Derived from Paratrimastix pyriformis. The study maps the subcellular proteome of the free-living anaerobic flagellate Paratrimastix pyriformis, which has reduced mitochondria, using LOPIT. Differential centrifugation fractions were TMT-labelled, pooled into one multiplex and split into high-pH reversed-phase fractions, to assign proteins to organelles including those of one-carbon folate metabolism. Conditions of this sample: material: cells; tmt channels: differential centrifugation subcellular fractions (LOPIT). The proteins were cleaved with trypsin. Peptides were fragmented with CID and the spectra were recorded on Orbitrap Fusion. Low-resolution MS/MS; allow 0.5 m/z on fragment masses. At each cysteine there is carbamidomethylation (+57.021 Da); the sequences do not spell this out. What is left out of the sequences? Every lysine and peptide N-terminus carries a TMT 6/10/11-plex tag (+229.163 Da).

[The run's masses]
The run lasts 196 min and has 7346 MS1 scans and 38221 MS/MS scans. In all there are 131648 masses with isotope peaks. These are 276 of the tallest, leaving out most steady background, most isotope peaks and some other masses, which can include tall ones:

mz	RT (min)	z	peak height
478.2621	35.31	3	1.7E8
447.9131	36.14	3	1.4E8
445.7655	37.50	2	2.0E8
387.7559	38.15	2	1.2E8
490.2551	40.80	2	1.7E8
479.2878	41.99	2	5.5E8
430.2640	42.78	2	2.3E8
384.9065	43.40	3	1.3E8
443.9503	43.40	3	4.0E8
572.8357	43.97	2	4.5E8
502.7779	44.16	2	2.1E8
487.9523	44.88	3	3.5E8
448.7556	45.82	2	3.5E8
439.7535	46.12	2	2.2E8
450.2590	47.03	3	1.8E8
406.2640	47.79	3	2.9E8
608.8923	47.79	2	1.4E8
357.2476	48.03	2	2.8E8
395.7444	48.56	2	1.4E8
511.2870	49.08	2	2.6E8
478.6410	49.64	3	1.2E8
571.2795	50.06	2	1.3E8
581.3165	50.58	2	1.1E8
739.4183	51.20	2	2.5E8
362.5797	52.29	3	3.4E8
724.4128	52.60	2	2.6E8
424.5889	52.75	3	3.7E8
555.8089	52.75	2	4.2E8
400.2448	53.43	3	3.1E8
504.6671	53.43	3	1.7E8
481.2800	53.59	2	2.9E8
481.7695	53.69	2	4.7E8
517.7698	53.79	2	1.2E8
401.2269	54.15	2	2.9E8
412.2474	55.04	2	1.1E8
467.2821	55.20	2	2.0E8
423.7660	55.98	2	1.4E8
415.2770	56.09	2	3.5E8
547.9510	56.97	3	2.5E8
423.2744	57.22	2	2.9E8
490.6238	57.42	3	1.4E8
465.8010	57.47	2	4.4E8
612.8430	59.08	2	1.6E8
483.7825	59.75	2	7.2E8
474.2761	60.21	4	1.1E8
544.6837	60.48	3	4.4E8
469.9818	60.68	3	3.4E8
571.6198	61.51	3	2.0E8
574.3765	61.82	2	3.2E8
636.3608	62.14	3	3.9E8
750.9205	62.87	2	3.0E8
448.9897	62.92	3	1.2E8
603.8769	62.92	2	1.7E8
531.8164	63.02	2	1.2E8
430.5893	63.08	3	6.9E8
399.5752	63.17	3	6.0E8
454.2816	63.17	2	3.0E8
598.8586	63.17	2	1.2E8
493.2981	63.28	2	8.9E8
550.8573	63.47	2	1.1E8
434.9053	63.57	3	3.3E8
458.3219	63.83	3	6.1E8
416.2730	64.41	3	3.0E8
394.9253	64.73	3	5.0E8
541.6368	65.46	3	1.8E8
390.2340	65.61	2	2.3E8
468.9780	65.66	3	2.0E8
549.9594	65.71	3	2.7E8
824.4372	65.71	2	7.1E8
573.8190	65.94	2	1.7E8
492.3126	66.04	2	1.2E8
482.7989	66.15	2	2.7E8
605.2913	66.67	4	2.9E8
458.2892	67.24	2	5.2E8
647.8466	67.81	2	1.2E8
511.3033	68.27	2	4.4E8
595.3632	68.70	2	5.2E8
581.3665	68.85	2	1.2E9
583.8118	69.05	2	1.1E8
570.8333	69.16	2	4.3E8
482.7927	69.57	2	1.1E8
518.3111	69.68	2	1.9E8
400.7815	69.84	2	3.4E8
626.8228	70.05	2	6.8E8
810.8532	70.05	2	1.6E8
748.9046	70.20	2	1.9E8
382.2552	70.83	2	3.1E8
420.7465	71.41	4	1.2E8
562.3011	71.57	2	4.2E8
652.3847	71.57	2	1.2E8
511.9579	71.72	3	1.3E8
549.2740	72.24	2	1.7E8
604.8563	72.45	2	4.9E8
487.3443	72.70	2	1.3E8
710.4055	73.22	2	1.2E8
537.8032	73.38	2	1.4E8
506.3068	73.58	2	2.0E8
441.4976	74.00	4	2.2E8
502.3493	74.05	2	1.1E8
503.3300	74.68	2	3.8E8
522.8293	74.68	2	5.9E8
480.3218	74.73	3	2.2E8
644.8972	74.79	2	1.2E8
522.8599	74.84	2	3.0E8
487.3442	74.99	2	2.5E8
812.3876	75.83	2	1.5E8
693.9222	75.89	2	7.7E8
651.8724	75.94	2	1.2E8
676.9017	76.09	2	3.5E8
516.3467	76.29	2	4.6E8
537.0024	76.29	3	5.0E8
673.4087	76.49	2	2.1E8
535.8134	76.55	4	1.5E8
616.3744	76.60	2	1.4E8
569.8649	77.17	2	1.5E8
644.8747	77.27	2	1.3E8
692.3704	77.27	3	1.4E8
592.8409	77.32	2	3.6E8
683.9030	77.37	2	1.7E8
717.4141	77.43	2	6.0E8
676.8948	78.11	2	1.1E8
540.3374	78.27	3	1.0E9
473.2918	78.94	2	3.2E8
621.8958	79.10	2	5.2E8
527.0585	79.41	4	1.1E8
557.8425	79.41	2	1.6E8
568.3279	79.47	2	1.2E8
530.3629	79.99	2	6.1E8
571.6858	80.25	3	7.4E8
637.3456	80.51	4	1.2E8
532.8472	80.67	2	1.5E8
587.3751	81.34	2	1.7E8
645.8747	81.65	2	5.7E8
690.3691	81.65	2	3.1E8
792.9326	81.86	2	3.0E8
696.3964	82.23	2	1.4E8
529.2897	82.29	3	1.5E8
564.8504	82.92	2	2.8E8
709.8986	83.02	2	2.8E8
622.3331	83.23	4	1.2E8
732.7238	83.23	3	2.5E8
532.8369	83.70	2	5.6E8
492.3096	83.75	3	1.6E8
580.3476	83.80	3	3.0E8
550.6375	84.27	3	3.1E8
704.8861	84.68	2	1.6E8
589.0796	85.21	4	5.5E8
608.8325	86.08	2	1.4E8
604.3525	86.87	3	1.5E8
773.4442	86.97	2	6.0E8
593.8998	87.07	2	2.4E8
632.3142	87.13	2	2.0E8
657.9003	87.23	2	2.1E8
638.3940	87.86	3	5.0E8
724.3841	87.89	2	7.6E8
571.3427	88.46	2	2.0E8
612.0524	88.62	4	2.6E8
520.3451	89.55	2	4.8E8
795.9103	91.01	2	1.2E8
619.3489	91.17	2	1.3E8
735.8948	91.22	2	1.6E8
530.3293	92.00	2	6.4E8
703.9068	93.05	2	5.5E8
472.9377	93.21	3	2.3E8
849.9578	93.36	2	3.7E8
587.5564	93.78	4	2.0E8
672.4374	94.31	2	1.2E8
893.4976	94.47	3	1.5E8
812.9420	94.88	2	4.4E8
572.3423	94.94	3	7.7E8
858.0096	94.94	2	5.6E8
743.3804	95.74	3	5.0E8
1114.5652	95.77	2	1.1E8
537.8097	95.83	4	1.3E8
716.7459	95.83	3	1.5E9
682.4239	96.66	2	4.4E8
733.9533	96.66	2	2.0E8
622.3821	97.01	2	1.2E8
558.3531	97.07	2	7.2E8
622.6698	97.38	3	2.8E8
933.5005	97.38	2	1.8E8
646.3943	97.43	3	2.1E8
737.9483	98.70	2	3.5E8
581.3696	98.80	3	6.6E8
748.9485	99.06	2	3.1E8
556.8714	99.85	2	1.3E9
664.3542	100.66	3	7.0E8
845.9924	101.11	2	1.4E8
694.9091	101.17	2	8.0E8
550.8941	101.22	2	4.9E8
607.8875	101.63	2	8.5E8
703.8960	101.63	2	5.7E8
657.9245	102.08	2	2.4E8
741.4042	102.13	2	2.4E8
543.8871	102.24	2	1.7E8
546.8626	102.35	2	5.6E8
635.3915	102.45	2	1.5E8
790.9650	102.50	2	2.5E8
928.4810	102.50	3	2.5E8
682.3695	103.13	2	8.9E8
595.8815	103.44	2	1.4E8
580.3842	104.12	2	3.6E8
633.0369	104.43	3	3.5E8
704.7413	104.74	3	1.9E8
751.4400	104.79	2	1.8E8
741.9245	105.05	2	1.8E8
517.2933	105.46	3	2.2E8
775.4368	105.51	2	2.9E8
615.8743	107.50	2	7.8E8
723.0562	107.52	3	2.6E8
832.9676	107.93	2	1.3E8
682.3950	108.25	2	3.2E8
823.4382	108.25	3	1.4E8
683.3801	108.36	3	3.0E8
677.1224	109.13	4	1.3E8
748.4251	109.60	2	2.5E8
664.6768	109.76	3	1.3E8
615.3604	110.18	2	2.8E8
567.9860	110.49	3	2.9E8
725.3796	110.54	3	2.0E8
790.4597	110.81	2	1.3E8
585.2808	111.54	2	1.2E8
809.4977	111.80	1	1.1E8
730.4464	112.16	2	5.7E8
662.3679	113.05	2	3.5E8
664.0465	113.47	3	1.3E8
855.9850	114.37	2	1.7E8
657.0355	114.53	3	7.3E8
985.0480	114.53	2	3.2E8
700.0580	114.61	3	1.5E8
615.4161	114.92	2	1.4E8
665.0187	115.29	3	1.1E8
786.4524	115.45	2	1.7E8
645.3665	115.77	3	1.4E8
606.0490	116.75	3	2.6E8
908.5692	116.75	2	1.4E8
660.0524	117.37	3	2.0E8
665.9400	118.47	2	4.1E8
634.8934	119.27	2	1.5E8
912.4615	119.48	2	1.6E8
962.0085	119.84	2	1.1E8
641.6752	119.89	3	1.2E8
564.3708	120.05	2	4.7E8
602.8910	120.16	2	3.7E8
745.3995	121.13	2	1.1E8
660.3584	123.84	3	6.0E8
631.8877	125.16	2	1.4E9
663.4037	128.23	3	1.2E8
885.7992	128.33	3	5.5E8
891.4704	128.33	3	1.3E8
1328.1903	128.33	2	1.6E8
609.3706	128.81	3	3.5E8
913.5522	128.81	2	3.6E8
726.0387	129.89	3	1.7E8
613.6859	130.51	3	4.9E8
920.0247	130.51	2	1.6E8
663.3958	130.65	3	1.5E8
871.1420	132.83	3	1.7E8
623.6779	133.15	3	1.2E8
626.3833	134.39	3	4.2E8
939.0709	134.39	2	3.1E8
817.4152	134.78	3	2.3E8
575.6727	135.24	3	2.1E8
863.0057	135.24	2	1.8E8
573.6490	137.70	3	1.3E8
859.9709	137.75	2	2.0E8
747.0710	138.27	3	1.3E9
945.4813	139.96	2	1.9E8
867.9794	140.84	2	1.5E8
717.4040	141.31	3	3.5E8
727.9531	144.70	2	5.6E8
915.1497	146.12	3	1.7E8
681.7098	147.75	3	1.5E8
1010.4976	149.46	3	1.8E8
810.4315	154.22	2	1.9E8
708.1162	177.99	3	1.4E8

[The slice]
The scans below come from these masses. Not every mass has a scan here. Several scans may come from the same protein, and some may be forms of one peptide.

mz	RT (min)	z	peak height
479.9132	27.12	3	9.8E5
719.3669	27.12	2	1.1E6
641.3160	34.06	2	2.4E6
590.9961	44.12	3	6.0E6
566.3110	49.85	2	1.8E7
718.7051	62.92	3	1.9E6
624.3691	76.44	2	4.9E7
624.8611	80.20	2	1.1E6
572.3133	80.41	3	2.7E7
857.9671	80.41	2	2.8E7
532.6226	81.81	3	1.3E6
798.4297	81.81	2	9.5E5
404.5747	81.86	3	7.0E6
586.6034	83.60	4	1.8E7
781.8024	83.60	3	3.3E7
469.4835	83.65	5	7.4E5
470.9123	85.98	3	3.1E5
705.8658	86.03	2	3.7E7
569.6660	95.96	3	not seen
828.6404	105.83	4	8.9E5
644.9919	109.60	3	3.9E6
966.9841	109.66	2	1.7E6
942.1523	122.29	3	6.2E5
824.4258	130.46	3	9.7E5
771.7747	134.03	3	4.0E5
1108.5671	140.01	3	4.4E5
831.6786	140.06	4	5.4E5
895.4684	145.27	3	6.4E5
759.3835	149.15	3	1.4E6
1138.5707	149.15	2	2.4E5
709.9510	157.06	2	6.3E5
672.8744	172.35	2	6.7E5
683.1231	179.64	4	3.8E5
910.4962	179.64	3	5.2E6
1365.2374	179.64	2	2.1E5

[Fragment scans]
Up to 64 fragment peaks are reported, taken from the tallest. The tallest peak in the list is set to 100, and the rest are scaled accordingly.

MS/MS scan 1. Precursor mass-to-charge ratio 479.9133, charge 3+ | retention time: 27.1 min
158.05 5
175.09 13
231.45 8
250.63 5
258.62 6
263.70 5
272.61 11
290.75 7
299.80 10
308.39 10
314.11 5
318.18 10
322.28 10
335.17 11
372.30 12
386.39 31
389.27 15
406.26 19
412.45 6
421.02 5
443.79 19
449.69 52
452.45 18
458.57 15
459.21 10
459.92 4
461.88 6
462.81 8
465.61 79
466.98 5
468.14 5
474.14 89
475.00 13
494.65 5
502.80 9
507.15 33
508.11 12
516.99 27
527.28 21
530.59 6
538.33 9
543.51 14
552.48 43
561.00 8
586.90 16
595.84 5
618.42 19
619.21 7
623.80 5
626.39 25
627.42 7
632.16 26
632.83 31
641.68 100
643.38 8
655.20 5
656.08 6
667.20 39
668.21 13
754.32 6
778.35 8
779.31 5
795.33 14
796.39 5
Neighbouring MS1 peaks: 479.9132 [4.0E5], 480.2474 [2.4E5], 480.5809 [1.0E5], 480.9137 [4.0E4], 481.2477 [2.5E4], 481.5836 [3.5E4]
Ranking:
1. RGTVQCTACR	firm, 99%
Source protein: E3 ubiquitin-protein ligase HERC2 (PAPYR_6903, A0ABQ8UH86)
Assignments: precursor-H2O+++ at 474.14 | b8++ at 552.48 | y5+ at 667.20 | y4+ at 507.15 | b5++ or b1+ at 386.39 | b7++ at 516.99 | b4-NH3+ at 626.39 | y3+ at 406.26 | y6-H2O++ or y3-NH3+ at 389.27 | y6+ at 795.33 | b8-H2O++ at 543.51 | y5+ isotope at 668.21 | y1+ at 175.09 | y4+ isotope at 508.11 | y2+ at 335.17 | b3++ at 272.61 | b4++ at 322.28 | y2-NH3+ at 318.18 | b4+ at 643.38 | b4-NH3+ isotope at 627.42 | y6+ isotope at 796.39 | y1-NH3+ at 158.05

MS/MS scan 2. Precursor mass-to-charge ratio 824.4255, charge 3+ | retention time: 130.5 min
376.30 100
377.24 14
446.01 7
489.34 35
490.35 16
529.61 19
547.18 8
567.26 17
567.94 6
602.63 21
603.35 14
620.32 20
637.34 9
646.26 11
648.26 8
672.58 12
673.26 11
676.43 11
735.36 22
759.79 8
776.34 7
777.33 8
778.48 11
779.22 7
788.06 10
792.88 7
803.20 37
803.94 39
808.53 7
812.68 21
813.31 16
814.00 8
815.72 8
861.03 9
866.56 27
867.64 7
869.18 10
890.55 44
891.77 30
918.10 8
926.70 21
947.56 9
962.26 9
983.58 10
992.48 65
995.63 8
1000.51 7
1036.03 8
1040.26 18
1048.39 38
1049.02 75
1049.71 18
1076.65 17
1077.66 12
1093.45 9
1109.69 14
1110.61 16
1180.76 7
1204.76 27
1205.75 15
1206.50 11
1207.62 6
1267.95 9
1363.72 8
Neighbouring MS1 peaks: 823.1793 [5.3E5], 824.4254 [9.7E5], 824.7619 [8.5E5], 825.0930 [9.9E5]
Ranking:
1. SLVM(ox)TLGEGASANEMDMLK	firm, 99%
Source protein: E3 ubiquitin-protein ligase HERC2 (PAPYR_6903, A0ABQ8UH86)
Assignments: y1+ at 376.30 | b6+ at 890.55 | b18++ at 1048.39 | b14++ at 803.20 | y2+ at 489.34 | b10+ at 1204.76 | y5+ at 866.56 | y4+ at 735.36 | b16++ at 926.70 | y3+ at 620.32 | b8+ at 1076.65 | b9++ at 567.26 | y2+ isotope at 490.35 | b10+ isotope at 1205.75 | y1+ isotope at 377.24 | y7+ at 1109.69 | b8+ isotope at 1077.66 | b4+ at 676.43 | b11++ at 646.26 | b15++ at 869.18 | b11-H2O++ at 637.34 | b7+ at 947.56 | b5+ at 777.33 | y6+ at 995.63 | b6++ at 446.01 | y5+ isotope at 867.64 | y8+ at 1180.76

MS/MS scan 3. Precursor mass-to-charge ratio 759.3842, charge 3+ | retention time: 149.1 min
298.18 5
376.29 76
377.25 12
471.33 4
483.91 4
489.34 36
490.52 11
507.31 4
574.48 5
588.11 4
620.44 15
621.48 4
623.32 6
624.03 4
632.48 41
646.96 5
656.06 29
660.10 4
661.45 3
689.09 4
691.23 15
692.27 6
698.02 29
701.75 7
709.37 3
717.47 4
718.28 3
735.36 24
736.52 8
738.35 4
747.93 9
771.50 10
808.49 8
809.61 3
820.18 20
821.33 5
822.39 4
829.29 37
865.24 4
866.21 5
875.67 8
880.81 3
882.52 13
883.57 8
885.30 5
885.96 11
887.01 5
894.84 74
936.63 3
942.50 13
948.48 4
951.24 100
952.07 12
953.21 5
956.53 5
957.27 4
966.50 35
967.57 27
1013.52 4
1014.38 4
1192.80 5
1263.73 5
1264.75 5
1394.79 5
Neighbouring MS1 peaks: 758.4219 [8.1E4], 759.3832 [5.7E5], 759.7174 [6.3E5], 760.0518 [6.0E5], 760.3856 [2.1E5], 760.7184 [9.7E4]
Ranking:
1. TQDSFGTPEAMFDMLK	firm, 99%
Source protein: E3 ubiquitin-protein ligase HERC2 (PAPYR_6903, A0ABQ8UH86)
Assignments: b15++ at 951.24 | y1+ at 376.29 | b14++ at 894.84 | b10++ at 632.48 | b13++ at 829.29 | y2+ at 489.34 | b7+ at 966.50 | y9++ at 656.06 | b11++ at 698.02 | b7+ isotope at 967.57 | y4+ or y11++ at 735.36 | b13-H2O++ at 820.18 | y3+ at 620.44 | y5+ at 882.52 | y1+ isotope at 377.25 | y2+ isotope at 490.52 | b12++ at 771.50 | y5+ isotope at 883.57 | b10-H2O++ at 623.32 | b10+ at 1263.73 | y6+ at 1013.52 | y4-H2O+ at 717.47 | y2-H2O+ at 471.33 | y3+ isotope at 621.48 | y6++ at 507.31 | b7-H2O+ at 948.48 | b4+ at 661.45

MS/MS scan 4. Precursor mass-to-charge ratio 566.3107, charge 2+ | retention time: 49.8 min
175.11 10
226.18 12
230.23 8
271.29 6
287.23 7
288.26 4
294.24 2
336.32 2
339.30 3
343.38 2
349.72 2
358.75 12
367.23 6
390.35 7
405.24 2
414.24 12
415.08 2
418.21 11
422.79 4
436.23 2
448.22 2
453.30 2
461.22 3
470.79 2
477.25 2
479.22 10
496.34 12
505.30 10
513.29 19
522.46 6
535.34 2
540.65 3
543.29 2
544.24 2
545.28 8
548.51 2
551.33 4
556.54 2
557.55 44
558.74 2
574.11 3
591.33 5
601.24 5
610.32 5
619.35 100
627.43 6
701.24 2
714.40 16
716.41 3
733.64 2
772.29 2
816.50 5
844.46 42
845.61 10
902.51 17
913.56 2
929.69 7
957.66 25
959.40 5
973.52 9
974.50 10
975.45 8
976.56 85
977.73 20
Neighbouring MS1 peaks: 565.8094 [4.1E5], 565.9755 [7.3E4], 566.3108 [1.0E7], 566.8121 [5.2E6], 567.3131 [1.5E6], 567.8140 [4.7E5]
Ranking:
1. GMSNPQLR	firm, 99%
Source protein: E3 ubiquitin-protein ligase HERC2 (PAPYR_6903, A0ABQ8UH86)
Assignments: b4+ at 619.35 | precursor-H2O++ at 557.55 | b6+ at 844.46 | b7+ at 957.66 | y4+ at 513.29 | y6+ at 714.40 | y7-H2O++ at 414.24 | y4-NH3+ at 496.34 | b2+ at 418.21 | b3+ at 505.30 | y1+ at 175.11 | b6+ isotope at 845.61 | a2+ at 390.35 | b1+ at 287.23 | y2-NH3+ at 271.29 | y5+ at 627.43 | b4-H2O+ at 601.24 | a4+ at 591.33 | y5-NH3+ at 610.32 | a6+ at 816.50 | y2+ at 288.26 | b5+ at 716.41 | a3+ at 477.25

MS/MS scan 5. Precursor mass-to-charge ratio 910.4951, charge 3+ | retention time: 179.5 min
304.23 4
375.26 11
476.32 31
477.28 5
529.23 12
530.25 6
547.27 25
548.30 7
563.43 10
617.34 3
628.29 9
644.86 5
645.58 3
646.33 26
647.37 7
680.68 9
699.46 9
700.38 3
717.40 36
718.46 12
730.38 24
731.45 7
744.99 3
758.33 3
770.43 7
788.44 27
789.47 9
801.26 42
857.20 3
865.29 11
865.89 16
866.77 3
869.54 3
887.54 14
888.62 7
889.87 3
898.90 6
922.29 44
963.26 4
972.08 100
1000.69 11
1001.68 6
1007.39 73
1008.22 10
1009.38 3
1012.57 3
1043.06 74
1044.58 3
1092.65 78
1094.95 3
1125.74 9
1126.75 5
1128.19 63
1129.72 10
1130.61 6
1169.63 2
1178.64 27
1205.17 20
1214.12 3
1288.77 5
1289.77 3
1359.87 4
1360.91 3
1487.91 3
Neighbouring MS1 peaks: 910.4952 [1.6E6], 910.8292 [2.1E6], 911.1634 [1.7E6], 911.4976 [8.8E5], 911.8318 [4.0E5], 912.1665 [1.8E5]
Ranking:
1. NDGTLPANIYAQLELVAAVATAER	firm, 99%
Source protein: E3 ubiquitin-protein ligase HERC2 (PAPYR_6903, A0ABQ8UH86)
Assignments: b18++ at 1043.06 | b17++ at 1007.39 | b15++ at 922.29 | b13++ at 801.26 | y7+ at 717.40 | y4+ at 476.32 | y8+ at 788.44 | y6+ at 646.33 | y5+ at 547.27 | b5+ at 730.38 | b14++ at 865.89 | y9+ at 887.54 | y5-H2O+ at 529.23 | y7+ isotope at 718.46 | y3+ at 375.26 | y10+ or y19++ at 1000.69 | b9++ at 563.43 | y11+ at 1129.72 | b11++ at 680.68 | y8+ isotope at 789.47 | b9+ at 1125.74 | y7-H2O+ at 699.46 | y6-H2O+ at 628.29 | b5+ isotope at 731.45 | y9+ isotope at 888.62 | y8-H2O+ at 770.43 | y5+ isotope at 548.30 | y6+ isotope at 647.37 | y11+ isotope at 1130.61 | b10+ at 1288.77 | b9+ isotope at 1126.75 | y4+ isotope at 477.28 | y2+ at 304.23 | b11+ at 1359.87 | y9-H2O+ at 869.54 | b8+ at 1012.57 | b12+ at 1487.91 | b4+ at 617.34 | b11+ isotope at 1360.91 | b10+ isotope at 1289.77

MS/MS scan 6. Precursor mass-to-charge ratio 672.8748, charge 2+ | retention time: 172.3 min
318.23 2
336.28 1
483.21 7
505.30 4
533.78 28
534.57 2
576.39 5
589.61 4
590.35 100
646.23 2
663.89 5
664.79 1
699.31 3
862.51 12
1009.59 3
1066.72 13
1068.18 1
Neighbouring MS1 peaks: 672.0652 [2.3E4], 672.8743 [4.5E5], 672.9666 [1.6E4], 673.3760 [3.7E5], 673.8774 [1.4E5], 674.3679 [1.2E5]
Ranking:
1. GTPTLYFGIF	good, 90%
Source protein: E3 ubiquitin-protein ligase HERC2 (PAPYR_6903, A0ABQ8UH86)
Assignments: b8+ at 1066.72 | b6+ at 862.51 | y4+ at 483.21 | precursor-H2O++ at 663.89 | b5+ at 699.31 | b7+ at 1009.59 | y5+ at 646.23 | y3-H2O+ at 318.23 | y3+ at 336.28

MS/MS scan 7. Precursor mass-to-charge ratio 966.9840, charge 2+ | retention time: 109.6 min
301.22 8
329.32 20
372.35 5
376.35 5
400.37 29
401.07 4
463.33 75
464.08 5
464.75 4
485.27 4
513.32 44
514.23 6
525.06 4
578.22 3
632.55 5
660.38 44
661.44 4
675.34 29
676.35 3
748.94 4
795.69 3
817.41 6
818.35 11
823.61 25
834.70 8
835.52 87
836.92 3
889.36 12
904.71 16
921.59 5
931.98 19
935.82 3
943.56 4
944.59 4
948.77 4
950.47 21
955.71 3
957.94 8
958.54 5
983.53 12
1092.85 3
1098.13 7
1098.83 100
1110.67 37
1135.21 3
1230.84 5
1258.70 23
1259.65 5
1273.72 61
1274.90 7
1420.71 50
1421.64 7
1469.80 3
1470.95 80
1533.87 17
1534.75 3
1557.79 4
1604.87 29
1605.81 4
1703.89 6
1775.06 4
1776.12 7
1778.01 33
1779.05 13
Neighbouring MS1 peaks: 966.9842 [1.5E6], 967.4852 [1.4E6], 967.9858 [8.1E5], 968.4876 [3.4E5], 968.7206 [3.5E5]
Ranking:
1. VALFYCDCPDSK	firm, 99%
Source protein: E3 ubiquitin-protein ligase HERC2 (PAPYR_6903, A0ABQ8UH86)
Assignments: b7+ at 1098.83 | y5+ at 835.52 | b10+ at 1470.95 | y2+ at 463.33 | y8+ at 1273.72 | y9+ at 1420.71 | b3+ at 513.32 | b4+ at 660.38 | y7+ at 1110.67 | y4+ at 675.34 | y11+ at 1604.87 | b2+ at 400.37 | b5+ at 823.61 | b8+ at 1258.70 | y6+ at 950.47 | b1+ at 329.32 | y10+ at 1533.87 | b6+ at 983.53 | y5-NH3+ at 818.35 | a1+ at 301.22 | y9+ isotope at 1421.64 | y8+ isotope at 1274.90 | b3+ isotope at 514.23 | y5-H2O+ at 817.41 | a2+ at 372.35 | y1+ at 376.35 | a4+ at 632.55 | b8+ isotope at 1259.65 | a3+ at 485.27 | b11+ at 1557.79 | b4+ isotope at 661.44 | y11+ isotope at 1605.81 | a5+ at 795.69 | y10+ isotope at 1534.75 | y4+ isotope at 676.35 | a6+ at 955.71

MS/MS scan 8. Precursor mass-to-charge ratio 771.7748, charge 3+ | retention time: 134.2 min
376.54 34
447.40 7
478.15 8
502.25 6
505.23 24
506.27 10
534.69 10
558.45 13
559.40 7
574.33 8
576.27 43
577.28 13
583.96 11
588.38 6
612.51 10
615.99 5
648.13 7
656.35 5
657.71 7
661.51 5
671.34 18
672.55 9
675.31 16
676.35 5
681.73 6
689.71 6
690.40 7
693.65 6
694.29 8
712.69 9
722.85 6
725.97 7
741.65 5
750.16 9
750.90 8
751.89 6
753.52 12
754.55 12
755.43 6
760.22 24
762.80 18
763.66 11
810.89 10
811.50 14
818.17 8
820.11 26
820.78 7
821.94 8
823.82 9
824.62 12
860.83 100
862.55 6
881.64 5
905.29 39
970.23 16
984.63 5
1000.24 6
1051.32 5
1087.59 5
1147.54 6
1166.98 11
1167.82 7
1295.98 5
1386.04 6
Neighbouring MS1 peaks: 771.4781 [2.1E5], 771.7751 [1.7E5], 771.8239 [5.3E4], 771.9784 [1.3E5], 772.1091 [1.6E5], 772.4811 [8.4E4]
Ranking:
1. LSQIPDALVGAEQSVAQ(deam)K	good, 90%
Source protein: E3 ubiquitin-protein ligase HERC2 (PAPYR_6903, A0ABQ8UH86)
Assignments: b15-H2O++ at 860.83 | y3+ at 576.27 | b16++ at 905.29 | y1+ at 376.54 | b14++ at 820.11 | y2+ at 505.23 | b4+ at 671.34 | y4+ at 675.31 | b3+ at 558.45 | y3+ isotope at 577.28 | b9++ at 583.96 | y2+ isotope at 506.27 | b14-H2O++ at 810.89 | b10++ at 612.51 | b12++ at 712.69 | y9++ at 574.33 | y14++ at 821.94 | b11++ at 648.13 | y9+ at 1147.54 | y4+ isotope at 676.35

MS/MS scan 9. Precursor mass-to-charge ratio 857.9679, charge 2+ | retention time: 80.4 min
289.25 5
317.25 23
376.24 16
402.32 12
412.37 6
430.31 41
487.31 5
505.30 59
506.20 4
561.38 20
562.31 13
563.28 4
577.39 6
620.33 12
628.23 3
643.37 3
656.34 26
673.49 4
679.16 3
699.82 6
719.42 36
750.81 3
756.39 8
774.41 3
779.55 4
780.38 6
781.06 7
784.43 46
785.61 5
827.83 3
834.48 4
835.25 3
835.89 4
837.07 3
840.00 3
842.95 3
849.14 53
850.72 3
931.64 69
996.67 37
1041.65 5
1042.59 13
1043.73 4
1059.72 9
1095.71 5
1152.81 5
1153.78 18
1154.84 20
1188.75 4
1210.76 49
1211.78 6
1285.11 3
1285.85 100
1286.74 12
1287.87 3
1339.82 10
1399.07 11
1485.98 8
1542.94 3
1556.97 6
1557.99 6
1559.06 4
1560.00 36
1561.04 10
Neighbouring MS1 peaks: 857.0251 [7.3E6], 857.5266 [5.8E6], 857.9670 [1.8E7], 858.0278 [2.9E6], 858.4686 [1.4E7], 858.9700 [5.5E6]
Ranking:
1. SLPEQPDVDEK	firm, 99%
Source protein: E3 ubiquitin-protein ligase HERC2 (PAPYR_6903, A0ABQ8UH86)
Assignments: y9+ at 1285.85 | y6+ at 931.64 | y2+ at 505.30 | precursor-H2O++ at 849.14 | b9+ at 1210.76 | b5+ at 784.43 | b2+ at 430.31 | b7+ at 996.67 | y4+ at 719.42 | b4+ at 656.34 | b1+ at 317.25 | y1+ at 376.24 | y7-NH3+ at 1042.59 | a2+ at 402.32 | y9+ isotope at 1286.74 | y3+ at 620.33 | y10+ at 1399.07 | b10+ at 1339.82 | y7+ at 1059.72 | a5+ at 756.39 | y10++ at 699.82 | b2-H2O+ at 412.37 | b9+ isotope at 1211.78 | y2-H2O+ at 487.31 | b5+ isotope at 785.61 | y7-H2O+ at 1041.65 | a1+ at 289.25 | b8+ at 1095.71 | y2+ isotope at 506.20 | y5+ at 834.48 | y7-NH3+ isotope at 1043.73 | y8+ at 1188.75 | y9++ at 643.37

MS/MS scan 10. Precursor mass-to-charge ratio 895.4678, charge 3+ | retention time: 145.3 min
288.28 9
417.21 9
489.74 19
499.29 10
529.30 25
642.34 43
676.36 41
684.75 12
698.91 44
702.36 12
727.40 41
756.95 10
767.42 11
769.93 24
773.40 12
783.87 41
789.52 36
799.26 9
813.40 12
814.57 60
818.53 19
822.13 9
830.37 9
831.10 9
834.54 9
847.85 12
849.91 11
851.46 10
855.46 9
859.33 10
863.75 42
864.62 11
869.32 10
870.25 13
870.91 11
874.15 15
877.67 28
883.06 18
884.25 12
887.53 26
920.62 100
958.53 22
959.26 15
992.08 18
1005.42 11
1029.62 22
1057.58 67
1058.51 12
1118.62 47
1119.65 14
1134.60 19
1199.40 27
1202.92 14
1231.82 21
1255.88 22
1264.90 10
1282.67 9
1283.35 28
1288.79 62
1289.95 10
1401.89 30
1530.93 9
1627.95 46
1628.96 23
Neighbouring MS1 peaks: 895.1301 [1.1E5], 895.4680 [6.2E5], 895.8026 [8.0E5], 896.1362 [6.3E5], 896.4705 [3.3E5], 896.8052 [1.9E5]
Ranking:
1. AFVEIMHPELGLCAGQWVEIR	firm, 99%
Source protein: E3 ubiquitin-protein ligase HERC2 (PAPYR_6903, A0ABQ8UH86)
Assignments: b6+ at 920.62 | b7+ at 1057.58 | y11+ at 1288.79 | y14++ at 814.57 | y9+ at 1118.62 | y14+ at 1627.95 | b10++ at 698.91 | b9++ at 642.34 | b13++ at 863.75 | b11++ at 727.40 | b4+ at 676.36 | b12++ at 783.87 | b5+ at 789.52 | y12+ at 1401.89 | b19++ at 1199.40 | y7+ at 887.53 | b7++ or b3-H2O+ at 529.30 | y14+ isotope at 1628.96 | y8+ at 958.53 | b20++ at 1255.88 | a7+ at 1029.62 | y10+ at 1231.82 | b18++ at 1134.60 | y15++ at 883.06 | b16++ at 992.08 | y15-H2O++ at 874.15 | y9+ isotope at 1119.65 | y6-NH3+ at 813.40 | y5+ at 702.36 | b7+ isotope at 1058.51 | y17++ at 1005.42 | y11+ isotope at 1289.95 | y4-NH3+ at 499.29 | y6+ at 830.37 | y2+ at 288.28 | y13+ at 1530.93 | y3+ at 417.21

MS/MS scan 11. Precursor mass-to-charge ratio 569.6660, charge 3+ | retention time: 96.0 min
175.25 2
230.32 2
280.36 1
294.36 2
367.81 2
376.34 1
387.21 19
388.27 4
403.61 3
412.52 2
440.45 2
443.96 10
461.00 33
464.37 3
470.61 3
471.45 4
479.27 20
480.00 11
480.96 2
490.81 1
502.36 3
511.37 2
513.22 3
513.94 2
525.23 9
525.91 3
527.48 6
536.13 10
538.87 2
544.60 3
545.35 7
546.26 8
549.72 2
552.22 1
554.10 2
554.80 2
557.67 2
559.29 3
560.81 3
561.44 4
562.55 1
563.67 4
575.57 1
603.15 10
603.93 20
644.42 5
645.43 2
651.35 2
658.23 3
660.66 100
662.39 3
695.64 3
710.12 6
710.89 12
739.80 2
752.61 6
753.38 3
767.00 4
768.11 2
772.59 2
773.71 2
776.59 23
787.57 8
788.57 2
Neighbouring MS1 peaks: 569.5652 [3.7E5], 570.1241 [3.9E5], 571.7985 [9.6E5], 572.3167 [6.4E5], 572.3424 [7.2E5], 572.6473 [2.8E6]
Ranking:
1. KFADEVGDVLR	firm, 99%
Source protein: E3 ubiquitin-protein ligase HERC2 (PAPYR_6903, A0ABQ8UH86)
Assignments: b8++ at 660.66 | b4++ at 461.00 | y3+ at 387.21 | b9++ at 710.89 | b7++ at 603.15 | b5++ at 525.23 | b10++ at 767.00 | y3+ isotope at 388.27 | y5+ at 559.29 | y10++ at 560.81 | y4+ at 502.36 | y1+ at 175.25

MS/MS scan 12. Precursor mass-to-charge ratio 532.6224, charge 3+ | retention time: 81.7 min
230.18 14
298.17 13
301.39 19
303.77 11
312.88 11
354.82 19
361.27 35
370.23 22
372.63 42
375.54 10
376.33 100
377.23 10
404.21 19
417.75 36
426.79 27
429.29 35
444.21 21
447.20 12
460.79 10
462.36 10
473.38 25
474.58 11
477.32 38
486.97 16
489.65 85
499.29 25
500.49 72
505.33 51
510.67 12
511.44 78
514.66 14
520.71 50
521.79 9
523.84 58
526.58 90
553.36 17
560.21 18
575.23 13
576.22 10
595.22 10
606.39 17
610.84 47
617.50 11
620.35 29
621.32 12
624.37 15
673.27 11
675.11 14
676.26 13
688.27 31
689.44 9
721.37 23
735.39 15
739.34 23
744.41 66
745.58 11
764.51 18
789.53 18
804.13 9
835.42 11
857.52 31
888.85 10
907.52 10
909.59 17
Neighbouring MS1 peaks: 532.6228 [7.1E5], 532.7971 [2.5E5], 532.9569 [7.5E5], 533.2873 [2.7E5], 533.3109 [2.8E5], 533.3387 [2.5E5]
Ranking:
1. SGMPAALDM(ox)TK	firm, 99%
Source protein: E3 ubiquitin-protein ligase HERC2 (PAPYR_6903, A0ABQ8UH86)
Assignments: y1+ at 376.33 | precursor-H2O+++ at 526.58 | b6+ at 744.41 | b3+ at 505.33 | b10++ at 610.84 | b6++ at 372.63 | y2+ at 477.32 | b7++ at 429.29 | b7+ at 857.52 | y5++ at 426.79 | y4-H2O+ at 721.37 | y4+ at 739.34 | y4++ at 370.23 | b9++ at 560.21 | y3-H2O+ at 606.39 | b8++ at 486.97 | y3+ at 624.37 | y3++ at 312.88 | b6+ isotope at 745.58 | y6++ at 462.36 | y1+ isotope at 377.23

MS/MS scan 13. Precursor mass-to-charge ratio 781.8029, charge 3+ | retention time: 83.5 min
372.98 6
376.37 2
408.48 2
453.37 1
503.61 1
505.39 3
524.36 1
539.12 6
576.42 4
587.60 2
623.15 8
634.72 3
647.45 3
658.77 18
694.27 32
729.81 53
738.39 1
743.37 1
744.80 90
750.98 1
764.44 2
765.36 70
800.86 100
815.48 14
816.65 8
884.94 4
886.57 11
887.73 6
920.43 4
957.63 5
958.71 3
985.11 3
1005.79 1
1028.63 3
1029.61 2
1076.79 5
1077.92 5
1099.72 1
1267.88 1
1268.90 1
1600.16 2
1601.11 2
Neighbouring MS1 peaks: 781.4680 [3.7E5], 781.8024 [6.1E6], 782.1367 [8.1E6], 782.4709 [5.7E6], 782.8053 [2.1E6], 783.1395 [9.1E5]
Ranking:
1. GRPVVPVAAPAAAAAAPAAEK	firm, 99%
Source protein: E3 ubiquitin-protein ligase HERC2 (PAPYR_6903, A0ABQ8UH86)
Assignments: b16++ at 800.86 | b15++ at 765.36 | b14++ at 729.81 | b13++ at 694.27 | b12++ at 658.77 | y6+ at 815.48 | y7+ at 886.57 | y6+ isotope at 816.65 | b11++ at 623.15 | b9++ at 539.12 | y5++ at 372.98 | y7+ isotope at 887.73 | y8+ at 957.63 | b9+ at 1076.79 | y3+ at 576.42 | b19++ at 920.43 | y8+ isotope at 958.71 | y2+ at 505.39 | y12++ at 634.72 | y9+ at 1028.63 | y4+ at 647.45 | y1+ at 376.37 | y9+ isotope at 1029.61 | b8+ at 1005.79 | y10+ at 1099.72

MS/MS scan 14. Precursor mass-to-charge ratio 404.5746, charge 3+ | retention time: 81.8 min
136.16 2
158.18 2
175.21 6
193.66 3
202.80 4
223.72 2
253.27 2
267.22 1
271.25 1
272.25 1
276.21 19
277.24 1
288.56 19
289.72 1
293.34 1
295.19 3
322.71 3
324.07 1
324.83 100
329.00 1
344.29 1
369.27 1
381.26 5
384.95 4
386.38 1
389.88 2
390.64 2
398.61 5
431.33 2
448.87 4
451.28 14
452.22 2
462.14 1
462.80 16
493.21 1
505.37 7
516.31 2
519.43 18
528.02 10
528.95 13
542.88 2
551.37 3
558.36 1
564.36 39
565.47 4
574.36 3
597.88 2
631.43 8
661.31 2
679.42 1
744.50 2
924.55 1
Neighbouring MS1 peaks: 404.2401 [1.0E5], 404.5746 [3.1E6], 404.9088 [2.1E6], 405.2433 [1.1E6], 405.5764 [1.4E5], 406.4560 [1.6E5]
Ranking:
1. RFDLYLR	firm, 99%
Source protein: E3 ubiquitin-protein ligase HERC2 (PAPYR_6903, A0ABQ8UH86)
Assignments: b3++ at 324.83 | y4+ at 564.36 | b6++ at 519.43 | b5++ at 462.80 | y3+ at 451.28 | b3-NH3+ at 631.43 | a2+ at 505.37 | y1+ at 175.21 | b4++ at 381.26 | y4+ isotope at 565.47 | b1++ at 193.66 | b4-NH3+ at 744.50 | y1-NH3+ at 158.18 | immonium Y at 136.16 | y3+ isotope at 452.22 | y5+ at 679.42

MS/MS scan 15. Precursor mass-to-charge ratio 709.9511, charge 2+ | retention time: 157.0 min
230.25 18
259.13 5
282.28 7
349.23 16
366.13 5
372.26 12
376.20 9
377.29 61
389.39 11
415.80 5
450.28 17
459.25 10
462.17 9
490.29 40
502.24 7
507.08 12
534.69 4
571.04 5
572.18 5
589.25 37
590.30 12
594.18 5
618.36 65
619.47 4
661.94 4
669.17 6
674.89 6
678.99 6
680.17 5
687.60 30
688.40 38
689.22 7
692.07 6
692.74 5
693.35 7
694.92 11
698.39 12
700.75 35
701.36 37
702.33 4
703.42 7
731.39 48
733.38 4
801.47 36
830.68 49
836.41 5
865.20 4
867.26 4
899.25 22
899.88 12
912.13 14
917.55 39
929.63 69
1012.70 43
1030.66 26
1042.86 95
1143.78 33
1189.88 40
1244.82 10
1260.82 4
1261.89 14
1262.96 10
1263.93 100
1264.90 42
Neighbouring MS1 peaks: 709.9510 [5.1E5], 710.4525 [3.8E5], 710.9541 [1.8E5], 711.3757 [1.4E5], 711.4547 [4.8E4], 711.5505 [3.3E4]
Ranking:
1. FLQLVSIITR	firm, 99%
Source protein: E3 ubiquitin-protein ligase HERC2 (PAPYR_6903, A0ABQ8UH86)
Assignments: y9+ at 1042.86 | y8+ at 929.63 | b3+ at 618.36 | b1+ at 377.29 | b5+ at 830.68 | b4+ at 731.39 | b7-H2O+ at 1012.70 | b2+ at 490.29 | b6+ at 917.55 | y6+ at 688.40 | y5+ at 589.25 | precursor-H2O++ at 701.36 | y7+ at 801.47 | b8+ at 1143.78 | b7+ at 1030.66 | a1+ at 349.23 | y3-NH3+ at 372.26 | y3+ at 389.39 | b9+ at 1244.82 | a2+ at 462.17 | y4+ at 502.24 | a4+ at 703.42 | y6+ isotope at 689.22 | y5-NH3+ at 572.18 | y2-NH3+ at 259.13 | b3+ isotope at 619.47

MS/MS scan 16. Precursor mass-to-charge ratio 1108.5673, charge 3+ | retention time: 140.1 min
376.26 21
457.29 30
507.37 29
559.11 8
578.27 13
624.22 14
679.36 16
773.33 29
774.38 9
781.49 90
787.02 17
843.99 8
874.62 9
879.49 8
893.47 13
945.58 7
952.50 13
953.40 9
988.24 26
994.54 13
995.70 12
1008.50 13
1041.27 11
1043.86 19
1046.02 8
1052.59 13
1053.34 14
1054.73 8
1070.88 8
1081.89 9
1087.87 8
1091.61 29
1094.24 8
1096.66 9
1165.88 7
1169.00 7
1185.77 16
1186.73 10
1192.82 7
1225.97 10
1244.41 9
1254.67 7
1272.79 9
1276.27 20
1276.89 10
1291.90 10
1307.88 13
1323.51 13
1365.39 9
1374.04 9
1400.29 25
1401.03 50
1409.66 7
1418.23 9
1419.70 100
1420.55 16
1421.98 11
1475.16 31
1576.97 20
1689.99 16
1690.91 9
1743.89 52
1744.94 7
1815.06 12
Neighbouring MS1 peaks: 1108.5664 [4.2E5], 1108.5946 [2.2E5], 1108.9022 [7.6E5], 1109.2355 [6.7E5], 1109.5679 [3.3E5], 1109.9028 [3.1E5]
Ranking:
1. LMSPANEAAASSSSGVNTQAILDEATAMK	good, 90%
Source protein: E3 ubiquitin-protein ligase HERC2 (PAPYR_6903, A0ABQ8UH86)
Assignments: y11+ at 1419.70 | b28++ at 1475.16 | y2+ at 507.37 | b27-H2O++ at 1400.29 | y1+ at 376.26 | b15-H2O++ at 787.02 | b10+ at 1185.77 | y4+ at 679.36 | b16+ at 1689.99 | y11+ isotope at 1420.55 | y7+ at 994.54 | y3+ at 578.27 | b17-H2O++ at 893.47 | b25++ at 1323.51 | b20++ at 1052.59 | b10+ isotope at 1186.73 | y10+ at 1291.90 | b11+ at 1272.79 | b9-H2O+ or y20-H2O++ at 1096.66 | b16+ isotope at 1690.91 | y6+ at 879.49 | b27++ at 1409.66 | b11-H2O+ at 1254.67 | b22++ at 1165.88

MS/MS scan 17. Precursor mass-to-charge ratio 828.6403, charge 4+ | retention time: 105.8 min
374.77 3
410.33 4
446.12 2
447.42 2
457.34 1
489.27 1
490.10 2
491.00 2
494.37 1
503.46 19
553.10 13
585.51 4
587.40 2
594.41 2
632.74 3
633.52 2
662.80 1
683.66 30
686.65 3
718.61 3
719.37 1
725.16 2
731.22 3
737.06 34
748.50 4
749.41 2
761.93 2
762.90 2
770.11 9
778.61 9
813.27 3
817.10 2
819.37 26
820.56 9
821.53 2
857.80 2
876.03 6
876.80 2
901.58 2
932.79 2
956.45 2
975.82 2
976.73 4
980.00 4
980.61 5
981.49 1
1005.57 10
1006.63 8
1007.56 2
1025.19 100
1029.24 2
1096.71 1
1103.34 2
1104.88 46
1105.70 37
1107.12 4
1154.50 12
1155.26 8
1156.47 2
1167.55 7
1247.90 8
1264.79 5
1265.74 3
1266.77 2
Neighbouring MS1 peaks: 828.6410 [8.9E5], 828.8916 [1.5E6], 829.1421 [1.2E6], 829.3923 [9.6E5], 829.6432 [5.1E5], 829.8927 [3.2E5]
Ranking:
1. QVQYAWVCPSLDLSAPHYCCTHYAR	firm, 99%
Source protein: E3 ubiquitin-protein ligase HERC2 (PAPYR_6903, A0ABQ8UH86)
Assignments: y18++ at 1104.88 | y18+++ at 737.06 | y17+++ at 683.66 | b5+ at 819.37 | b6++ at 503.46 | b7++ at 553.10 | y19++ at 1154.50 | b6+ at 1005.57 | b5+ isotope at 820.56 | y19+++ at 770.11 | b6+ isotope at 1006.63 | y14++ at 876.03 | b8+ at 1264.79 | b4+ at 748.50 | b3+ at 585.51 | b8+ isotope at 1265.74 | y11++ at 718.61 | y15++ at 932.79 | b4+ isotope at 749.41

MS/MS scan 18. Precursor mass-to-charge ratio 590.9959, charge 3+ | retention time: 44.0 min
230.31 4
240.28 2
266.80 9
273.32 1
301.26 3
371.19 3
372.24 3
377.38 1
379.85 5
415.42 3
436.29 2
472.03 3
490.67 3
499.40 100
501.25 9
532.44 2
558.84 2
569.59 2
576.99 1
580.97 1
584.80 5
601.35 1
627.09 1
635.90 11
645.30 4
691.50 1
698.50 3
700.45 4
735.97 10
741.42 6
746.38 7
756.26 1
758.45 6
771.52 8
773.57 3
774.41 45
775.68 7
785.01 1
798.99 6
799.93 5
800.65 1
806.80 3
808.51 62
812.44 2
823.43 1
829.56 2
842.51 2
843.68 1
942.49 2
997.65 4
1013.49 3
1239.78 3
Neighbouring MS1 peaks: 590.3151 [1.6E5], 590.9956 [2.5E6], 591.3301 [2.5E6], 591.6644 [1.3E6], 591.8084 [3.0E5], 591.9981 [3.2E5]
Ranking:
1. AAESGEPAAPEKR	firm, 99%
Source protein: E3 ubiquitin-protein ligase HERC2 (PAPYR_6903, A0ABQ8UH86)
Assignments: y7++ at 499.40 | b6+ at 774.41 | y10++ at 635.90 | y12++ at 735.97 | y2++ at 266.80 | b3+ at 501.25 | b12++ at 798.99 | y4-NH3+ at 741.42 | y4+ at 758.45 | y4++ at 379.85 | y11++ at 700.45 | b5+ at 645.30 | y7+ at 997.65 | b1+ at 301.26 | y5++ at 415.42 | b9+ at 1013.49 | y5+ at 829.56 | b8+ at 942.49 | y2+ at 532.44

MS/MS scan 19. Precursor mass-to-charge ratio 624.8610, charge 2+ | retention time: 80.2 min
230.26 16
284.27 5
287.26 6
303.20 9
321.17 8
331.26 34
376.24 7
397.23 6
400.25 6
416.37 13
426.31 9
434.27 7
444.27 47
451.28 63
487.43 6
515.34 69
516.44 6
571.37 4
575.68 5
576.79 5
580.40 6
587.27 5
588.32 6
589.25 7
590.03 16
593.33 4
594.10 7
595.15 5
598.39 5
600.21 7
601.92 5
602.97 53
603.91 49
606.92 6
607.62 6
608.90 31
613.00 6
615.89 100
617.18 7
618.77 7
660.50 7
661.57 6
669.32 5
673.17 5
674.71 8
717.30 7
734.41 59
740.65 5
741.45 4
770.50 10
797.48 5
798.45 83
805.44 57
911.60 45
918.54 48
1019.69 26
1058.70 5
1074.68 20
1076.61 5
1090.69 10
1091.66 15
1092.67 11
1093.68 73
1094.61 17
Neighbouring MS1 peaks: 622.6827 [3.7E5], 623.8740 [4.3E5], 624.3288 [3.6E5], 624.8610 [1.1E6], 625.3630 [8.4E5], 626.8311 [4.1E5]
Ranking:
1. TIAPGQ(deam)LYR	firm, 99%
Source protein: E3 ubiquitin-protein ligase HERC2 (PAPYR_6903, A0ABQ8UH86)
Assignments: precursor-H2O++ at 615.89 | b6+ at 798.45 | b3+ at 515.34 | y3+ at 451.28 | y6+ at 734.41 | y7+ at 805.44 | y8+ at 918.54 | b2+ at 444.27 | b7+ at 911.60 | b1+ at 331.26 | b8+ at 1074.68 | a2+ at 416.37 | a6+ at 770.50 | a1+ at 303.20 | b2-H2O+ at 426.31 | y2-NH3+ at 321.17 | y6-NH3+ at 717.30 | y3-NH3+ at 434.27 | a3+ at 487.43 | b3+ isotope at 516.44 | y4+ at 580.40 | b5+ at 669.32

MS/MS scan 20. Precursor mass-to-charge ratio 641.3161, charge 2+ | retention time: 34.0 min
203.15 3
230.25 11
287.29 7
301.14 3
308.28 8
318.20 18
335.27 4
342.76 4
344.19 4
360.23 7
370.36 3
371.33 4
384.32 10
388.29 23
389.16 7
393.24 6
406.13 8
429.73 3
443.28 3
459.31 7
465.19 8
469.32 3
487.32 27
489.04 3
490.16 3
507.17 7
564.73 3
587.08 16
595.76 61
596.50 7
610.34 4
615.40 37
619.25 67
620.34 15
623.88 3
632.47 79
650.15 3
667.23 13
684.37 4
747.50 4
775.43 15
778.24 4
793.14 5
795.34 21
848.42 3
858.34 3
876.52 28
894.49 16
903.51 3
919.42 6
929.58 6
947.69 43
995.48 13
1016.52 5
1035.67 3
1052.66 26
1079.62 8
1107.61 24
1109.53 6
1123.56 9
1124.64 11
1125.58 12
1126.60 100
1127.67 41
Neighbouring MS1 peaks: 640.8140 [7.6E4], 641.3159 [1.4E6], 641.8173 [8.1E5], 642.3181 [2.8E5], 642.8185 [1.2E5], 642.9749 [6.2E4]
Against scan 1, this peptide measures about 156.10 Da lighter. Recurring here: scan 1's y2+, y3+, y5+ and y6+. Moved by the same mass: scan 1's b4+ to 487.32 (b3+ here).
Ranking:
1. GTVQCTACR	firm, 99%
Source protein: E3 ubiquitin-protein ligase HERC2 (PAPYR_6903, A0ABQ8UH86)
Assignments: precursor-H2O++ at 632.47 | b7+ at 947.69 | b4+ at 615.40 | b6+ at 876.52 | b3+ at 487.32 | b8+ at 1107.61 | b2+ at 388.29 | y6+ at 795.34 | y2-NH3+ at 318.20 | y7+ at 894.49 | b5+ at 775.43 | y5+ at 667.23 | y8+ at 995.48 | y3+ at 406.13 | a8+ at 1079.62 | a2+ at 360.23 | b1+ at 287.29 | a3+ at 459.31 | b7-H2O+ at 929.58 | a5+ at 747.50 | y6-NH3+ at 778.24 | y2+ at 335.27 | y4-NH3+ at 490.16 | b2-H2O+ at 370.36 | b3-H2O+ at 469.32

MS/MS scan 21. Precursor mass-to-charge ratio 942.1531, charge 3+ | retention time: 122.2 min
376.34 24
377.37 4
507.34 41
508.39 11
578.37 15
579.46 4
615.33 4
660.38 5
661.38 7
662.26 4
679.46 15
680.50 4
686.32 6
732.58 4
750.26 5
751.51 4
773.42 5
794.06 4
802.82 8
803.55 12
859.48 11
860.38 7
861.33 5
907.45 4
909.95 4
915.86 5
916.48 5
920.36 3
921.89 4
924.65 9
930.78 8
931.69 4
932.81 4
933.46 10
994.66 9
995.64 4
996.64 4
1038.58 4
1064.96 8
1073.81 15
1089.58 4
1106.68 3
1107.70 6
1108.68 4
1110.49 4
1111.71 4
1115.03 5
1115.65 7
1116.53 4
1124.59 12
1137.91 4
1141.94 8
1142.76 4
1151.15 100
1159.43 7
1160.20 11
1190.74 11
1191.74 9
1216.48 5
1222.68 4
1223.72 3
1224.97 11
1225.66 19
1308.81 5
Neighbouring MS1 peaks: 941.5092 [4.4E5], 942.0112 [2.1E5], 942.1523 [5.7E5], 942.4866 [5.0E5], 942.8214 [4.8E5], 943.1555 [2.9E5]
Against scan 16, this peptide measures about 499.24 Da lighter. Recurring here: that scan's y1+, y2+, y3+, y4+ and y7+. Shifted by that mass, divided by the ion's charge: scan 16's b11+ to 773.42 (b6+ here), b16+ to 1190.74 (b11+ here), b20++ to 802.82 (b15++ here), b25++ to 1073.81 (b20++ here).
Ranking:
1. NEAAASSSSGVNTQAILDEATAMK	firm, 99%
Source protein: E3 ubiquitin-protein ligase HERC2 (PAPYR_6903, A0ABQ8UH86)
Assignments: y2+ at 507.34 | y1+ at 376.34 | y4+ at 679.46 | b20++ at 1073.81 | y3+ at 578.37 | y2+ isotope at 508.39 | b11+ at 1190.74 | b23++ at 1224.97 | b16++ at 859.48 | y7+ at 994.66 | b11+ isotope at 1191.74 | b15++ at 802.82 | y8+ at 1107.70 | b6+ at 773.42 | y7+ isotope at 995.64 | y4+ isotope at 680.50 | b4+ at 615.33 | y3+ isotope at 579.46 | y8-H2O+ at 1089.58 | y1+ isotope at 377.37 | y5-H2O+ at 732.58 | y8+ isotope at 1108.68

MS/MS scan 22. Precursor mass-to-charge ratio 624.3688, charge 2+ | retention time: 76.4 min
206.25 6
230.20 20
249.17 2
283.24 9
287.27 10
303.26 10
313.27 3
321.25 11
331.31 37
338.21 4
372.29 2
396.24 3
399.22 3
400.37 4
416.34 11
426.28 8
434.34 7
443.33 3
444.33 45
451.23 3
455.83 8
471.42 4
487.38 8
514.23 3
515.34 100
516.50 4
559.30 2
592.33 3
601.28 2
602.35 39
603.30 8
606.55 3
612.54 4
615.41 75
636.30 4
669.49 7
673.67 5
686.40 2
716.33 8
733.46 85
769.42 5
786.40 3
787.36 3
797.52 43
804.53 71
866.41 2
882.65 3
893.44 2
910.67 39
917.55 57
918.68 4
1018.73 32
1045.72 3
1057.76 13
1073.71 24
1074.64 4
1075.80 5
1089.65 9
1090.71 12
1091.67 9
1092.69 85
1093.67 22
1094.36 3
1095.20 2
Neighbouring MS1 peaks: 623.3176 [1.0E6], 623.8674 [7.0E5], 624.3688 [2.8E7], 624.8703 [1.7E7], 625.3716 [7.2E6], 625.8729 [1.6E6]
Relative to scan 19, this peptide measures about 0.98 Da lighter. Shared peaks include scan 19's b1+, b2+, b3+, b5+ and y3+.
Ranking:
1. TIAPGQLYR	firm, 99%
Source protein: E3 ubiquitin-protein ligase HERC2 (PAPYR_6903, A0ABQ8UH86)
Assignments: b3+ at 515.34 | y6+ at 733.46 | precursor-H2O++ at 615.41 | y7+ at 804.53 | y8+ at 917.55 | b2+ at 444.33 | b6+ at 797.52 | b7+ at 910.67 | b1+ at 331.31 | b8+ at 1073.71 | y2-NH3+ at 321.25 | a2+ at 416.34 | a1+ at 303.26 | b2-H2O+ at 426.28 | a3+ at 487.38 | b5+ at 669.49 | y3-NH3+ at 434.34 | b3+ isotope at 516.50 | y2+ at 338.21 | y5+ at 636.30 | b8+ isotope at 1074.64 | b4+ at 612.54 | y8+ isotope at 918.68 | y3+ at 451.23 | a7+ at 882.65 | a8+ at 1045.72

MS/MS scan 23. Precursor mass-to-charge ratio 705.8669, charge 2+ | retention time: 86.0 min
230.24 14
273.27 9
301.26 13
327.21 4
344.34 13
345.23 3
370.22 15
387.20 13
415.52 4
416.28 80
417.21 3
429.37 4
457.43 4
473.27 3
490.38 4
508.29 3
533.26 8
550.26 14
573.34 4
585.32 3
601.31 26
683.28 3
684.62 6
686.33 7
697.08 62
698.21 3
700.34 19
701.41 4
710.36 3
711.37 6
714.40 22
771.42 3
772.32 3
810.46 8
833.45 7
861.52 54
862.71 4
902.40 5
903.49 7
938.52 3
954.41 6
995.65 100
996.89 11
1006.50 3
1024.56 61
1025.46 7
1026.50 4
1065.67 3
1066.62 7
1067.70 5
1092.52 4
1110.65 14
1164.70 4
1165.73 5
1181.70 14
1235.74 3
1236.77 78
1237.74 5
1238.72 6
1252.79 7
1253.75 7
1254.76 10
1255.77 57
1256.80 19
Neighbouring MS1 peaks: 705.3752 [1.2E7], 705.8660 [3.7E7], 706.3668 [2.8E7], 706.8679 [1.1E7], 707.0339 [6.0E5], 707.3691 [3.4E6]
Ranking:
1. ADGQLFYPDR	firm, 99%
Source protein: E3 ubiquitin-protein ligase HERC2 (PAPYR_6903, A0ABQ8UH86)
Assignments: y8+ at 995.65 | b2+ at 416.28 | b9+ at 1236.77 | precursor-H2O++ at 697.08 | b7+ at 1024.56 | b6+ at 861.52 | b4+ at 601.31 | b5+ at 714.40 | y3-NH3+ at 370.22 | y4+ at 550.26 | y9+ at 1110.65 | b1+ at 301.26 | y3+ at 387.20 | a1+ at 273.27 | y4-NH3+ at 533.26 | y6+ at 810.46 | b7+ isotope at 1025.46 | b9+ isotope at 1237.74 | b6+ isotope at 862.71 | y9-H2O+ at 1092.52 | a4+ at 573.34 | y7+ at 938.52 | b2+ isotope at 417.21 | b7-H2O+ at 1006.50 | b3+ at 473.27

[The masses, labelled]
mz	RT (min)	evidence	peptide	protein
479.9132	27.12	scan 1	RGTVQCTACR	E3 ubiquitin-protein ligase HERC2 (A0ABQ8UH86)
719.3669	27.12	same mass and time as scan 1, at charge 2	RGTVQCTACR	E3 ubiquitin-protein ligase HERC2 (A0ABQ8UH86)
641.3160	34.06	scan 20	GTVQCTACR	E3 ubiquitin-protein ligase HERC2 (A0ABQ8UH86)
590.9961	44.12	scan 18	AAESGEPAAPEKR	E3 ubiquitin-protein ligase HERC2 (A0ABQ8UH86)
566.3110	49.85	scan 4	GMSNPQLR	E3 ubiquitin-protein ligase HERC2 (A0ABQ8UH86)
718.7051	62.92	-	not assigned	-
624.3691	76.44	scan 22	TIAPGQLYR	E3 ubiquitin-protein ligase HERC2 (A0ABQ8UH86)
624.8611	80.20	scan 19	TIAPGQ(deam)LYR	E3 ubiquitin-protein ligase HERC2 (A0ABQ8UH86)
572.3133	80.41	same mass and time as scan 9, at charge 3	SLPEQPDVDEK	E3 ubiquitin-protein ligase HERC2 (A0ABQ8UH86)
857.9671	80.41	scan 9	SLPEQPDVDEK	E3 ubiquitin-protein ligase HERC2 (A0ABQ8UH86)
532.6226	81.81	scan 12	SGMPAALDM(ox)TK	E3 ubiquitin-protein ligase HERC2 (A0ABQ8UH86)
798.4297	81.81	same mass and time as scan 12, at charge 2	SGMPAALDM(ox)TK	E3 ubiquitin-protein ligase HERC2 (A0ABQ8UH86)
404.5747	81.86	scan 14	RFDLYLR	E3 ubiquitin-protein ligase HERC2 (A0ABQ8UH86)
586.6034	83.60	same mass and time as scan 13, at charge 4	GRPVVPVAAPAAAAAAPAAEK	E3 ubiquitin-protein ligase HERC2 (A0ABQ8UH86)
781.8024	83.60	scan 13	GRPVVPVAAPAAAAAAPAAEK	E3 ubiquitin-protein ligase HERC2 (A0ABQ8UH86)
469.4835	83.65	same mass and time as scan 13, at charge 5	GRPVVPVAAPAAAAAAPAAEK	E3 ubiquitin-protein ligase HERC2 (A0ABQ8UH86)
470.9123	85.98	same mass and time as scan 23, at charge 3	ADGQLFYPDR	E3 ubiquitin-protein ligase HERC2 (A0ABQ8UH86)
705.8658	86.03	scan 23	ADGQLFYPDR	E3 ubiquitin-protein ligase HERC2 (A0ABQ8UH86)
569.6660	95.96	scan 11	KFADEVGDVLR	E3 ubiquitin-protein ligase HERC2 (A0ABQ8UH86)
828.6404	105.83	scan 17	QVQYAWVCPSLDLSAPHYCCTHYAR	E3 ubiquitin-protein ligase HERC2 (A0ABQ8UH86)
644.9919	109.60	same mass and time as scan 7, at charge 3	VALFYCDCPDSK	E3 ubiquitin-protein ligase HERC2 (A0ABQ8UH86)
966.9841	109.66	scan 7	VALFYCDCPDSK	E3 ubiquitin-protein ligase HERC2 (A0ABQ8UH86)
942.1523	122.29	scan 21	NEAAASSSSGVNTQAILDEATAMK	E3 ubiquitin-protein ligase HERC2 (A0ABQ8UH86)
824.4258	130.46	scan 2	SLVM(ox)TLGEGASANEMDMLK	E3 ubiquitin-protein ligase HERC2 (A0ABQ8UH86)
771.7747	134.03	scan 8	LSQIPDALVGAEQSVAQ(deam)K	E3 ubiquitin-protein ligase HERC2 (A0ABQ8UH86)
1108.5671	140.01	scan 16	LMSPANEAAASSSSGVNTQAILDEATAMK	E3 ubiquitin-protein ligase HERC2 (A0ABQ8UH86)
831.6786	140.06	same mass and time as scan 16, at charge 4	LMSPANEAAASSSSGVNTQAILDEATAMK	E3 ubiquitin-protein ligase HERC2 (A0ABQ8UH86)
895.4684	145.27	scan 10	AFVEIMHPELGLCAGQWVEIR	E3 ubiquitin-protein ligase HERC2 (A0ABQ8UH86)
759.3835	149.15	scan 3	TQDSFGTPEAMFDMLK	E3 ubiquitin-protein ligase HERC2 (A0ABQ8UH86)
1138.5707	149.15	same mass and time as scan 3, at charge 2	TQDSFGTPEAMFDMLK	E3 ubiquitin-protein ligase HERC2 (A0ABQ8UH86)
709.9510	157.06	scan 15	FLQLVSIITR	E3 ubiquitin-protein ligase HERC2 (A0ABQ8UH86)
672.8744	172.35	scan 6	GTPTLYFGIF	E3 ubiquitin-protein ligase HERC2 (A0ABQ8UH86)
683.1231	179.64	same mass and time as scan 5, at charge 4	NDGTLPANIYAQLELVAAVATAER	E3 ubiquitin-protein ligase HERC2 (A0ABQ8UH86)
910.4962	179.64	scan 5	NDGTLPANIYAQLELVAAVATAER	E3 ubiquitin-protein ligase HERC2 (A0ABQ8UH86)
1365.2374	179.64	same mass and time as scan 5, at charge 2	NDGTLPANIYAQLELVAAVATAER	E3 ubiquitin-protein ligase HERC2 (A0ABQ8UH86)

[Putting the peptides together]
- Scans 1, 2, 3, 4, 5, 6, 7, 8, 9, 10, 11, 12, 13, 14, 15, 16, 17, 18, 19, 20, 21, 22 and 23: 22 peptides of E3 ubiquitin-protein ligase HERC2 (PAPYR_6903, A0ABQ8UH86). These scans cover residues 2020-2029, 2044-2053, 2158-2168, 2294-2300, 2347-2356, 2395-2405, 2472-2483, 2510-2534, 2704-2712, 2746-2766, 2771-2817, 2837-2871, 2887-2907, 3048-3058, 3227-3236, 3268-3299 and 3314-3326 of its 4214 residues.